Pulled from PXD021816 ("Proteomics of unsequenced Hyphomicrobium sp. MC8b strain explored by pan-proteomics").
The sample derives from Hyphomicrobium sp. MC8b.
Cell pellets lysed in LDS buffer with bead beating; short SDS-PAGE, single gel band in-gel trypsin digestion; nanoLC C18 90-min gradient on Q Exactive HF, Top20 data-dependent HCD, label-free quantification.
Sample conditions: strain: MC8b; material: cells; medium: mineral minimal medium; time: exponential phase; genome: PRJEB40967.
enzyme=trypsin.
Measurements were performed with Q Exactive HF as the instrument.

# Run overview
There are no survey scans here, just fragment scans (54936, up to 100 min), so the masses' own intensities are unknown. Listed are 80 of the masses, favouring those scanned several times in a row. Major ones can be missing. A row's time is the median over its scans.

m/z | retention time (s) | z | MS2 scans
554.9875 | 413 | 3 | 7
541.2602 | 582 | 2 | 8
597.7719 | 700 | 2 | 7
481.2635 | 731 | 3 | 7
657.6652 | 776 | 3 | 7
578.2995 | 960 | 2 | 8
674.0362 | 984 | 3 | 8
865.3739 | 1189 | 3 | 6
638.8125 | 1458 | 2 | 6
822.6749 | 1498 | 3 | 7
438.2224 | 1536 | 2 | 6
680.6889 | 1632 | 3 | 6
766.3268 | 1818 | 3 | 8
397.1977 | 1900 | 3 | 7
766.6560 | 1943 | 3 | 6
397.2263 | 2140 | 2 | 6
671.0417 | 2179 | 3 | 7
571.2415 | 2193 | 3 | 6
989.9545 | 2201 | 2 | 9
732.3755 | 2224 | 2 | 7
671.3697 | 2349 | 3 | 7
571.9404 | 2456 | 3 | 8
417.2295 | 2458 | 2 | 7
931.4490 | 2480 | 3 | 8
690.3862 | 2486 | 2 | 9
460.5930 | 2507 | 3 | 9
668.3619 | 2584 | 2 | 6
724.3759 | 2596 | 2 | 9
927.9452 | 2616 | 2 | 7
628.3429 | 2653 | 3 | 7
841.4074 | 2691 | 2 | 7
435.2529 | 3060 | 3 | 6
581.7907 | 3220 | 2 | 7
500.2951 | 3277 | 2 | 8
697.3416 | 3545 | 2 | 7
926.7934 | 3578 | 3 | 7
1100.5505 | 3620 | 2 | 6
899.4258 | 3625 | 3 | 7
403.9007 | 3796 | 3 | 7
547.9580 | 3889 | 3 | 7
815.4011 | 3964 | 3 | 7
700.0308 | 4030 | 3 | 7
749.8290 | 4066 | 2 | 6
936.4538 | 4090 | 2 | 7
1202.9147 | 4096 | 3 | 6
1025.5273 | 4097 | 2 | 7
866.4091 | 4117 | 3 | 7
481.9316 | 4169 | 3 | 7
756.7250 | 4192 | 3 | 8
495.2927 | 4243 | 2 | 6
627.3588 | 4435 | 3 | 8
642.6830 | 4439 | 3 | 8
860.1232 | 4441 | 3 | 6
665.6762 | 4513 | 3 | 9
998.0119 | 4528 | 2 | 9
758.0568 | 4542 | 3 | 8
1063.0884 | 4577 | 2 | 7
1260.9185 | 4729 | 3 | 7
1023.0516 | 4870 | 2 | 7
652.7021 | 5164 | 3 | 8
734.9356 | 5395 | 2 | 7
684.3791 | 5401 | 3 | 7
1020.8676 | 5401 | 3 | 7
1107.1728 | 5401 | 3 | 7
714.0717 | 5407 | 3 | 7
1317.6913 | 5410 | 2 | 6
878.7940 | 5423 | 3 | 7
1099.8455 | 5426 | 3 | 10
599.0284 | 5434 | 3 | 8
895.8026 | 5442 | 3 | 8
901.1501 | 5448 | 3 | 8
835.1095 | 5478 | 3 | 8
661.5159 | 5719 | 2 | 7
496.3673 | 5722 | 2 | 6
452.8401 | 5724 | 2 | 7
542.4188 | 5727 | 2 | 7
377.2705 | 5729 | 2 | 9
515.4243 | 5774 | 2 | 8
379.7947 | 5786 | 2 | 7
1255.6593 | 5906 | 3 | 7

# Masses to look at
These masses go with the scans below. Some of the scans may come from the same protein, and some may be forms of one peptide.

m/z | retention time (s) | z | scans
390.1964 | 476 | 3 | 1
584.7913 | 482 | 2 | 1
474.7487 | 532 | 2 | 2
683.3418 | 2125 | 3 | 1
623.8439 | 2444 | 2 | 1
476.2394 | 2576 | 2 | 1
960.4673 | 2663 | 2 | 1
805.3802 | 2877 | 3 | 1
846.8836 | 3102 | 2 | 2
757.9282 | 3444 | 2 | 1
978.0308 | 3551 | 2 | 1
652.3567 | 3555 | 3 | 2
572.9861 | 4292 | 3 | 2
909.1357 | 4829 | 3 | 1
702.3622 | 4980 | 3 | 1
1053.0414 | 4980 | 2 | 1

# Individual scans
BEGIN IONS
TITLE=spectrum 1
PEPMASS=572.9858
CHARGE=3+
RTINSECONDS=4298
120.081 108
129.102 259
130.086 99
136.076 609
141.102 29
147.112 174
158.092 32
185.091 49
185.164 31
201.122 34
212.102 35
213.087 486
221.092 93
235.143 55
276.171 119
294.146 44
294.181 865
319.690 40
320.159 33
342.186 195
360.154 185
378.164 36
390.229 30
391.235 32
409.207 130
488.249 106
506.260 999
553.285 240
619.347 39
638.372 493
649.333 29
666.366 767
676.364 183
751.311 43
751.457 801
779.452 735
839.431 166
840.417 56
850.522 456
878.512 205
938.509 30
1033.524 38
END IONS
Interpretation: NARPGGLLVYGIPDFK
ID confidence: 99%
Annotated peaks:
- 120.081: F immonium
- 129.102: y1-H2O
- 130.086: y1-NH3
- 136.076: Y immonium
- 147.112: y1
- 158.092: a2
- 185.091: int(PD-CO)
- 212.102: int(PGG)
- 213.087: int(PD)
- 221.092: int(YG)
- 276.171: y2-H2O
- 294.181: y2
- 320.159: int(VYG)
- 342.186: b3
- 360.154: int(PDF)
- 390.229: b8++
- 409.207: y3
- 488.249: y4-H2O
- 506.260: y4
- 553.285: b6
- 619.347: y5
- 638.372: a7
- 649.333: b7-NH3
- 666.366: b7
- 676.364: y6
- 751.457: a8
- 779.452: b8
- 839.431: y7
- 850.522: a9
- 878.512: b9

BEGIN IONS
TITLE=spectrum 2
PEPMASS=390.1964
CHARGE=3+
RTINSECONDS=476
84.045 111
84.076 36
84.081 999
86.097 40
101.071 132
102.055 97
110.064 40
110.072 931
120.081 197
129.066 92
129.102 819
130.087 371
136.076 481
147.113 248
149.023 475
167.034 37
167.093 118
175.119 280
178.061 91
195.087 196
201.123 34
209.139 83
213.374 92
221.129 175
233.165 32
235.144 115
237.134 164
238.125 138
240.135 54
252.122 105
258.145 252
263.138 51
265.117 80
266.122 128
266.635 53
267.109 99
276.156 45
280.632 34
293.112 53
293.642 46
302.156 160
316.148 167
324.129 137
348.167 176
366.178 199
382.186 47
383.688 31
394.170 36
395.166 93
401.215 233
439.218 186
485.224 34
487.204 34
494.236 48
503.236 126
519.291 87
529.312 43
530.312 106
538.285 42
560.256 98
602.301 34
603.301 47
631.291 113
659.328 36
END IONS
Interpretation: none found

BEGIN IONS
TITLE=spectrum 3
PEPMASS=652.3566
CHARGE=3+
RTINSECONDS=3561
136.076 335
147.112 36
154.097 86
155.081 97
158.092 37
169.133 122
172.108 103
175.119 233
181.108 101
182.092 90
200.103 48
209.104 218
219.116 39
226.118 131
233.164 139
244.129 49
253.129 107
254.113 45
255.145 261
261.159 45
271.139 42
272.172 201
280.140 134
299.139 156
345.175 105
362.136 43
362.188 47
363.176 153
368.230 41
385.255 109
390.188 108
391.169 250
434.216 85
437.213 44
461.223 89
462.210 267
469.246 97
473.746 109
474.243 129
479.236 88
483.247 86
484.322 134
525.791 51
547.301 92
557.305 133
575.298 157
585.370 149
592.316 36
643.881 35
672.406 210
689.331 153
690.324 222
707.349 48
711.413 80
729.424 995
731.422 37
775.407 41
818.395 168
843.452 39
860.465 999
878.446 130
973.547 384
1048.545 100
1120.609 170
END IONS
Interpretation: unidentified

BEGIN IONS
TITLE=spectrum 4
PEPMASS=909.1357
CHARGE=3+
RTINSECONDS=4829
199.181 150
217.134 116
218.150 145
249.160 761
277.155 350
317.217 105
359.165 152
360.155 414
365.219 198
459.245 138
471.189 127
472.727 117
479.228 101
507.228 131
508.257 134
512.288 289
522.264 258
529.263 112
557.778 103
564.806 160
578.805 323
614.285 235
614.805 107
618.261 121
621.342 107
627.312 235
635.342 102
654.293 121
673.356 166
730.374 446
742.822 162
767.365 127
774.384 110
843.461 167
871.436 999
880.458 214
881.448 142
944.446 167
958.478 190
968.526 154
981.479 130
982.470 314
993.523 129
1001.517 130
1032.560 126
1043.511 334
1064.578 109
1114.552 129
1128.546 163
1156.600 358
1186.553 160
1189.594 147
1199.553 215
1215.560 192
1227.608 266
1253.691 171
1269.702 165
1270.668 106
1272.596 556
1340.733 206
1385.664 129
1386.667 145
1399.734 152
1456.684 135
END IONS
Interpretation: YLESKHDAVLIAIGSEQPFDFFAK
ID confidence: 99%
Annotated peaks:
- 218.150: y2
- 249.160: a2
- 277.155: b2
- 360.155: int(PFD)
- 365.219: y3
- 472.727: b8++
- 507.228: int(PFDF)
- 512.288: y4
- 522.264: b9++
- 578.805: b10++
- 627.312: y5
- 635.342: b11++
- 654.293: int(PFDFF)
- 774.384: y6
- 871.436: y7
- 944.446: b8
- 981.479: y8-H2O
- 982.470: y8-NH3
- 1043.511: b9
- 1128.546: y9
- 1156.600: b10
- 1215.560: y10
- 1269.702: b11
- 1272.596: y11
- 1340.733: b12
- 1385.664: y12
- 1386.667: y12 isotope
- 1456.684: y13

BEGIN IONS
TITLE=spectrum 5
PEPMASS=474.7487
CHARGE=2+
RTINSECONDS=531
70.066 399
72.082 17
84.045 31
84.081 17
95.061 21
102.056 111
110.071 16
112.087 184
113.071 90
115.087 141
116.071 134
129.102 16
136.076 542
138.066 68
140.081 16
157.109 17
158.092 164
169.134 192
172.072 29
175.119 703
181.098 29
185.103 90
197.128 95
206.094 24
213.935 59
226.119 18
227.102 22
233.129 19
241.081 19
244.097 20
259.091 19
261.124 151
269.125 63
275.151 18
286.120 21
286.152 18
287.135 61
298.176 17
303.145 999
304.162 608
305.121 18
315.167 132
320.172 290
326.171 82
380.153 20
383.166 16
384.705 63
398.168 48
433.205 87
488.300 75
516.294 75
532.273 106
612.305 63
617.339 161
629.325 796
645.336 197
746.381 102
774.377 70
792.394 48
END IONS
Interpretation: YRPVEER
ID confidence: 98%
Annotated peaks:
- 70.066: P immonium
- 72.082: V immonium
- 84.045: E-H2O immonium
- 102.056: E immonium
- 112.087: R-NH3 immonium
- 136.076: Y immonium
- 157.109: y1-H2O
- 158.092: y1-NH3
- 169.134: int(PV-CO)
- 175.119: y1
- 197.128: int(PV)
- 241.081: int(EE-H2O)
- 259.091: int(EE)
- 286.152: y2-H2O
- 287.135: y2-NH3
- 303.145: b2-NH3
- 304.162: y2
- 315.167: y5++
- 320.172: b2
- 326.171: int(PVE)
- 384.705: y6-NH3++
- 433.205: y3
- 488.300: a4
- 516.294: b4
- 532.273: y4
- 612.305: y5-NH3
- 617.339: a5
- 629.325: y5
- 645.336: b5
- 746.381: a6
- 774.377: b6

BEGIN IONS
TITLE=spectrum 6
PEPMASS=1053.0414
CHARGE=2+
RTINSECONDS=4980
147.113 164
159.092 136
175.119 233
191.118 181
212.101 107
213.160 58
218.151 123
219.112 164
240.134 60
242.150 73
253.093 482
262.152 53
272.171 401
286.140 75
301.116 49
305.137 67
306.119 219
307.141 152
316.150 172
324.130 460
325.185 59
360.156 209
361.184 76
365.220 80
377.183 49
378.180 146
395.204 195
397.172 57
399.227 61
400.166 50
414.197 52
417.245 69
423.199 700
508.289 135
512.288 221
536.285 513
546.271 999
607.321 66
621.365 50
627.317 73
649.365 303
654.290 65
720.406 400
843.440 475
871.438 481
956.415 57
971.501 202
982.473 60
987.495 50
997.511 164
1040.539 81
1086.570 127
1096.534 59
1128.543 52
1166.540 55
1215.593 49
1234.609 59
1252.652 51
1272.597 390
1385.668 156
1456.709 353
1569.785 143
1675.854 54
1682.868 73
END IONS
Compared with scan 4, the neutral mass is about 620.32 Da lighter. Recurring here: scan 4's y3, y4, y5, y7, y9, y11, y12 and y13. Moved by the same mass: scan 4's b8 to 324.130 (b3 here), b9 to 423.199 (b4 here), b10 to 536.285 (b5 here), b12 to 720.406 (b7 here).
Interpretation: HDAVLIAIGSEQPFDFFAK
ID confidence: 99%
Annotated peaks:
- 147.113: y1
- 191.118: int(FA-CO)
- 213.160: int(VL)
- 218.151: y2
- 219.112: int(FA)
- 242.150: int(AIG)
- 253.093: b2
- 286.140: int(DAV)
- 306.119: b3-H2O
- 324.130: b3
- 360.156: int(PFD)
- 365.220: y3
- 395.204: a4
- 399.227: int(DAVL)
- 423.199: b4
- 508.289: a5
- 512.288: y4
- 536.285: b5
- 627.317: y5
- 649.365: b6
- 654.290: int(PFDFF)
- 720.406: b7
- 871.438: y7
- 982.473: y8-NH3
- 1128.543: y9
- 1272.597: y11
- 1385.668: y12
- 1456.709: y13
- 1569.785: y14
- 1682.868: y15

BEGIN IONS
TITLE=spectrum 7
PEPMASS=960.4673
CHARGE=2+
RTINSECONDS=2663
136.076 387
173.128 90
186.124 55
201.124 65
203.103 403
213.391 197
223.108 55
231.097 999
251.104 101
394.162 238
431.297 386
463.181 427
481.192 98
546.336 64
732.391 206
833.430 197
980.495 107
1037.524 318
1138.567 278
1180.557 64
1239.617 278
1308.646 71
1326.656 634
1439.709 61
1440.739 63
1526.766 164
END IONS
Interpretation: TEYSISTTGFTGEDGKVK
ID confidence: 99%
Annotated peaks:
- 136.076: Y immonium
- 173.128: int(SI-CO)
- 186.124: int(GK)
- 201.124: int(SI)
- 203.103: a2
- 223.108: int(YS-CO)
- 231.097: b2
- 251.104: int(YS)
- 394.162: b3
- 431.297: y4
- 463.181: b4-H2O
- 481.192: b4
- 732.391: y7
- 833.430: y8
- 980.495: y9
- 1037.524: y10
- 1138.567: y11
- 1239.617: y12
- 1308.646: y13-H2O
- 1326.656: y13
- 1439.709: y14
- 1526.766: y15

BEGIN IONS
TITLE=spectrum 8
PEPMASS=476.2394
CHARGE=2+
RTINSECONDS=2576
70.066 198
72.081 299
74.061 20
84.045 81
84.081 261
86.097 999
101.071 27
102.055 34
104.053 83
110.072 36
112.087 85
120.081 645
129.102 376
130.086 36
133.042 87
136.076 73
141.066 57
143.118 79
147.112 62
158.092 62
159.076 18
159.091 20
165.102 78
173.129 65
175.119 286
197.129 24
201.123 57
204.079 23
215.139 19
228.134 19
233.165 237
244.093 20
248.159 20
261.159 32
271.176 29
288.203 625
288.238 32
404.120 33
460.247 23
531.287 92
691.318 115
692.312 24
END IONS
Interpretation: LFC[+57.0215]AGDIR
ID confidence: 95%
Annotated peaks:
- 86.097: L/I immonium
- 112.087: R-NH3 immonium
- 120.081: F immonium
- 133.042: C(cam) immonium
- 158.092: y1-NH3
- 175.119: y1
- 233.165: a2
- 244.093: int(AGD)
- 261.159: b2
- 271.176: y2-NH3
- 288.203: y2
- 404.120: int(C[+57.0215]AGD)
- 460.247: y4
- 531.287: y5
- 691.318: y6

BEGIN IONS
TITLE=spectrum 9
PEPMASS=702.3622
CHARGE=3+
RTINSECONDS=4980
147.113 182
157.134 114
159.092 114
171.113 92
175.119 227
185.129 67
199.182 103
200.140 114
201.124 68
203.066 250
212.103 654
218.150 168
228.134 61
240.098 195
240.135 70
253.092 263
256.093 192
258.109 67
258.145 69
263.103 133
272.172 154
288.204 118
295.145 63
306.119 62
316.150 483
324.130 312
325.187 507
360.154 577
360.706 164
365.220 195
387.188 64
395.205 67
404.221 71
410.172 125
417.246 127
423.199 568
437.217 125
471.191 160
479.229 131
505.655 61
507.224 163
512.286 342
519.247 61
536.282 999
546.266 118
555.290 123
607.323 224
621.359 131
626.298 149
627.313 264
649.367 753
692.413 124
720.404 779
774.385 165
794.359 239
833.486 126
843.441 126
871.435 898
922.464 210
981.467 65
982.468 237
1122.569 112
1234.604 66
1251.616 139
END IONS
The same neutral mass as scan 6, in a different charge state and at about the same time. Recurring here: that scan's b6, b7, y1, y2, y3, y4, y5 and y7.
Interpretation: HDAVLIAIGSEQPFDFFAK
ID confidence: 99%
Annotated peaks:
- 147.113: y1
- 157.134: int(IA-CO)
- 171.113: int(AV)
- 185.129: int(IA)
- 200.140: y2-H2O
- 201.124: y2-NH3
- 212.103: b4++
- 218.150: y2
- 240.098: int(EQ-H2O)
- 240.135: int(IGS-H2O)
- 253.092: b2
- 258.109: int(EQ)
- 258.145: int(IGS)
- 263.103: int(FD)
- 295.145: int(FF)
- 306.119: b3-H2O
- 324.130: b3
- 325.187: b6++
- 360.154: int(PFD)
- 360.706: b7++
- 365.220: y3
- 387.188: int(IGSE)
- 395.205: a4
- 410.172: int(FDF)
- 417.246: b8++
- 423.199: b4
- 507.224: int(PFDF)
- 512.286: y4
- 536.282: b5
- 627.313: y5
- 649.367: b6
- 692.413: a7
- 720.404: b7
- 774.385: y6
- 833.486: b8
- 871.435: y7
- 982.468: y8-NH3

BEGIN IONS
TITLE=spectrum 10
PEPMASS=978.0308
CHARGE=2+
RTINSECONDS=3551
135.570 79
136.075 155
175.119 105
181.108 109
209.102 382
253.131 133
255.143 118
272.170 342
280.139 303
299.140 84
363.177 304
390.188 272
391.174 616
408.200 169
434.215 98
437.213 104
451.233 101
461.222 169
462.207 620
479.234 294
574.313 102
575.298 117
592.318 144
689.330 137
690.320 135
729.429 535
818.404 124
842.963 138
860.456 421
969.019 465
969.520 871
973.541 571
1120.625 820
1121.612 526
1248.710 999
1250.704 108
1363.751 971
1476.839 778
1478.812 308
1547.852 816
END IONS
Interpretation: no peptide assigned

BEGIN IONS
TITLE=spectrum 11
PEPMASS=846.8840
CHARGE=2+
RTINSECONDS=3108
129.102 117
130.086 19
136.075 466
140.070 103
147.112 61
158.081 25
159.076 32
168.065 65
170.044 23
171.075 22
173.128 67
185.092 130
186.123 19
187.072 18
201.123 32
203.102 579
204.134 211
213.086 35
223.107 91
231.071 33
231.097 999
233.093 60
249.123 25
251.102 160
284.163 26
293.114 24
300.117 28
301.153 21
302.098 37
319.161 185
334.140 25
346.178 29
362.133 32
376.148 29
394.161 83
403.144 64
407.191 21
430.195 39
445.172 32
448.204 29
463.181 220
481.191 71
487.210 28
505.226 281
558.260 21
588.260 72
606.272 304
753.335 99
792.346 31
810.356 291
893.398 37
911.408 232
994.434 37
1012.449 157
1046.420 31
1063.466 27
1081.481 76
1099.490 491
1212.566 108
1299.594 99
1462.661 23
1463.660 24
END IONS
Compared with scan 7, this peptide measures about 227.17 Da lighter. The peaks in common include scan 7's b2, b3 and b4. Moved by the same mass: that scan's y4 to 204.134 (y2 here), y7 to 505.226 (y5 here), y8 to 606.272 (y6 here), y9 to 753.335 (y7 here), y10 to 810.356 (y8 here).
Interpretation: TEYSISTTGFTGEDGK
ID confidence: 99%
Annotated peaks:
- 129.102: y1-H2O
- 130.086: y1-NH3
- 136.075: Y immonium
- 147.112: y1
- 159.076: int(TG)
- 173.128: int(SI-CO)
- 186.123: y2-H2O
- 187.072: int(GE)
- 201.123: int(SI)
- 203.102: a2
- 204.134: y2
- 213.086: b2-H2O
- 223.107: int(YS-CO)
- 231.097: b2
- 233.093: int(YS-H2O)
- 249.123: int(FT)
- 251.102: int(YS)
- 293.114: int(EY)
- 301.153: y3-H2O
- 302.098: int(GED)
- 319.161: y3
- 376.148: b3-H2O
- 394.161: b3
- 403.144: int(TGED)
- 407.191: int(TTGF)
- 430.195: y4-H2O
- 448.204: y4
- 463.181: b4-H2O
- 481.191: b4
- 487.210: y5-H2O
- 505.226: y5
- 588.260: y6-H2O
- 606.272: y6
- 753.335: y7
- 792.346: y8-H2O
- 810.356: y8
- 893.398: y9-H2O
- 911.408: y9
- 994.434: y10-H2O
- 1012.449: y10
- 1081.481: y11-H2O
- 1099.490: y11
- 1212.566: y12
- 1299.594: y13
- 1462.661: y14
- 1463.660: y14 isotope

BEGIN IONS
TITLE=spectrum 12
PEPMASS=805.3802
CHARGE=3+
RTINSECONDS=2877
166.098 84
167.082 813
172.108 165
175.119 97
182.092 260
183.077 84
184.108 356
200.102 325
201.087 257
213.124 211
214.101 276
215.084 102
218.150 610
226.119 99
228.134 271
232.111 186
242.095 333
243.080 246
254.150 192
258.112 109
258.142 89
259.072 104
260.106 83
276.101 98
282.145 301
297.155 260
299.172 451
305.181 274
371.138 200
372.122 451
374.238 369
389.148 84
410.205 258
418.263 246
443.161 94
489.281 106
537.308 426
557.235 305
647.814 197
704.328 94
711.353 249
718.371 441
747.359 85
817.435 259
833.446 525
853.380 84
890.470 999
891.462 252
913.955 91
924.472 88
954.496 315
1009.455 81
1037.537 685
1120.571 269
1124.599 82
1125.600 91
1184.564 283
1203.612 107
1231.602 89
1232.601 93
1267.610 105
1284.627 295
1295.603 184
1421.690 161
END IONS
Interpretation: QMEAEGVTFHC[+57.0215]GIHVGQDLSAK
ID confidence: 99%
Annotated peaks:
- 218.150: y2
- 232.111: a2
- 242.095: b2-H2O
- 243.080: b2-NH3
- 258.142: y5-H2O++
- 260.106: b2
- 305.181: y3
- 371.138: b3-H2O
- 372.122: b3-NH3
- 389.148: b3
- 418.263: y4
- 443.161: b4-NH3
- 557.235: b10-NH3++
- 711.353: y13++
- 718.371: y7
- 817.435: y8
- 954.496: y9
- 1124.599: y11
- 1125.600: y11 isotope
- 1267.610: y12-NH3
- 1284.627: y12
- 1421.690: y13
Looks chimeric with: QAVQM[+15.9949]FGPAQYGVAK, charge 2, m/z 805.90; its peaks: b2 200.102, b3 299.172, y4 374.238, y8 833.446, y9 890.470, y10 1037.537

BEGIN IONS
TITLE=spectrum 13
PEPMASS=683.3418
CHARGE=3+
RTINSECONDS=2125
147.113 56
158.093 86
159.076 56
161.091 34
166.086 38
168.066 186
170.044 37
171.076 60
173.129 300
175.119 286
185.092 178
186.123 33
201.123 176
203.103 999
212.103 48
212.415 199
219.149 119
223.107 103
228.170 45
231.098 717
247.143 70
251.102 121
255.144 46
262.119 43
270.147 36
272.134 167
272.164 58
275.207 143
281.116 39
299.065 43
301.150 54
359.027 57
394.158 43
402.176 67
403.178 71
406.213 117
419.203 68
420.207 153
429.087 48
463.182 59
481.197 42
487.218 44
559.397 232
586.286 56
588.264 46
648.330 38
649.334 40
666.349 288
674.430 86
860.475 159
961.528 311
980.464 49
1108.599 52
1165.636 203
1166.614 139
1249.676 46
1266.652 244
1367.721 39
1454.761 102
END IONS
Against scan 7, this peptide measures about 128.08 Da heavier. Shared peaks include that scan's b2, b3 and b4. Shifted by that mass: that scan's y7 to 860.475 (y8 here), y8 to 961.528 (y9 here), y9 to 1108.599 (y10 here), y11 to 1266.652 (y12 here), y12 to 1367.721 (y13 here).
Interpretation: TEYSISTTGFTGEDGKVKK
ID confidence: 99%
Annotated peaks:
- 147.113: y1
- 159.076: int(TG)
- 173.129: int(SI-CO)
- 186.123: int(GK)
- 201.123: int(SI)
- 203.103: a2
- 223.107: int(YS-CO)
- 228.170: int(KV)
- 231.098: b2
- 251.102: int(YS)
- 275.207: y2
- 301.150: int(DGK)
- 394.158: b3
- 463.182: b4-H2O
- 481.197: b4
- 559.397: y5
- 674.430: y6
- 860.475: y8
- 961.528: y9
- 1108.599: y10
- 1165.636: y11
- 1266.652: y12
- 1367.721: y13
- 1454.761: y14

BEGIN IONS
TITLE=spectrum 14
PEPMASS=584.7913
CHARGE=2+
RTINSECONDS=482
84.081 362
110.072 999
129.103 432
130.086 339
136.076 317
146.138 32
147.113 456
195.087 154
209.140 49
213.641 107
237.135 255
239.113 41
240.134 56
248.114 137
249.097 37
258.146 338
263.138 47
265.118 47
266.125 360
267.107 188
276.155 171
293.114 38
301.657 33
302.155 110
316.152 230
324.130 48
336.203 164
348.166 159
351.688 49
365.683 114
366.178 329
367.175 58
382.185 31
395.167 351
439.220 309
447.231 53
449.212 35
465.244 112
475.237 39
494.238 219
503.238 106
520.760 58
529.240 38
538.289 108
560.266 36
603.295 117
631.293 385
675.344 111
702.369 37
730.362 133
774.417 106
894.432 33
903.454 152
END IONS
Interpretation: not identified

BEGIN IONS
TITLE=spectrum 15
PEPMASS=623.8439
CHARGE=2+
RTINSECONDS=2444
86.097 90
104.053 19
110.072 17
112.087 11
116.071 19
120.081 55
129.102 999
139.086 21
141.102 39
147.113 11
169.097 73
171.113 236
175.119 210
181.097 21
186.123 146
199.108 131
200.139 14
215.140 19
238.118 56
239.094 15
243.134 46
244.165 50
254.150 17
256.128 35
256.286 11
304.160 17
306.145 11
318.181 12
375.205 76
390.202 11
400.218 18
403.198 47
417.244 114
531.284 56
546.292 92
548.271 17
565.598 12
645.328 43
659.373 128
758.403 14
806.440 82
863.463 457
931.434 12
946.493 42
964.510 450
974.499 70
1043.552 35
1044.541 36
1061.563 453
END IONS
Interpretation: not identified

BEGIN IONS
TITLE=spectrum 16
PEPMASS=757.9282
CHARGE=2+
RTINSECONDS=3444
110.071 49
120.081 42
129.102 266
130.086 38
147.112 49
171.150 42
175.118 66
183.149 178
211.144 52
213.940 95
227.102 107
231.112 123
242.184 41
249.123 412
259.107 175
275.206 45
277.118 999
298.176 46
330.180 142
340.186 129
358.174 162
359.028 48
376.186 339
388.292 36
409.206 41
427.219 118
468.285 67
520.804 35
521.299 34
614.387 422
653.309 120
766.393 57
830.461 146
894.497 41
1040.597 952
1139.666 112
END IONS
Interpretation: EFVVPLTEPEVKK
ID confidence: 99%
Annotated peaks:
- 120.081: F immonium
- 129.102: y1-H2O
- 130.086: y1-NH3
- 147.112: y1
- 183.149: int(PL-CO)
- 211.144: int(PL)
- 227.102: int(EP)
- 249.123: a2
- 259.107: b2-H2O
- 275.206: y2
- 277.118: b2
- 358.174: b3-H2O
- 376.186: b3
- 520.804: y9++
- 830.461: y7
- 1040.597: y9
- 1139.666: y10

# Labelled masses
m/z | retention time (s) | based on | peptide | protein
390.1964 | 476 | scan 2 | not assigned | -
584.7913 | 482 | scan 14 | not assigned | -
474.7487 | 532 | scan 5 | YRPVEER | a variant or close relative of Glutamate synthase (NADH) small subunit (A0A1I7MWK0)
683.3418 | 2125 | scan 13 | TEYSISTTGFTGEDGKVKK | a variant or close relative of Glutamate synthase (NADH) small subunit (A0A1I7MWK0)
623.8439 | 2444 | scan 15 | not assigned | -
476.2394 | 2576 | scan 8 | LFC[+57.0215]AGDIR | Glutamate synthase (NADH) small subunit (A0A1I7MWK0)
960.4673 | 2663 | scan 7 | TEYSISTTGFTGEDGKVK | a variant or close relative of Glutamate synthase (NADH) small subunit (A0A1I7MWK0)
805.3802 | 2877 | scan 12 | QMEAEGVTFHC[+57.0215]GIHVGQDLSAK | Glutamate synthase (NADH) small subunit (A0A1I7MWK0)
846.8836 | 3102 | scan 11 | TEYSISTTGFTGEDGK | a variant or close relative of Glutamate synthase (NADH) small subunit (A0A1I7MWK0)
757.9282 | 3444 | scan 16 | EFVVPLTEPEVKK | Glutamate synthase (NADH) small subunit (A0A1I7MWK0)
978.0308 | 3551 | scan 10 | not assigned | -
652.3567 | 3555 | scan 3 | not assigned | -
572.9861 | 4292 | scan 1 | NARPGGLLVYGIPDFK | Glutamate synthase (NADH) small subunit (A0A1I7MWK0)
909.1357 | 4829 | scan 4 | YLESKHDAVLIAIGSEQPFDFFAK | Glutamate synthase (NADH) small subunit (A0A1I7MWK0)
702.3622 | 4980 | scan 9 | HDAVLIAIGSEQPFDFFAK | Glutamate synthase (NADH) small subunit (A0A1I7MWK0)
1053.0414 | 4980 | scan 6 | HDAVLIAIGSEQPFDFFAK | Glutamate synthase (NADH) small subunit (A0A1I7MWK0)

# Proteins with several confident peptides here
- Scans 1, 4, 5, 6, 7, 8, 9, 11, 12, 13 and 16: 10 peptides of Glutamate synthase (NADH) small subunit (SAMN04488557_0568, A0A1I7MWK0, Hyphomicrobium facile) or of its close relatives.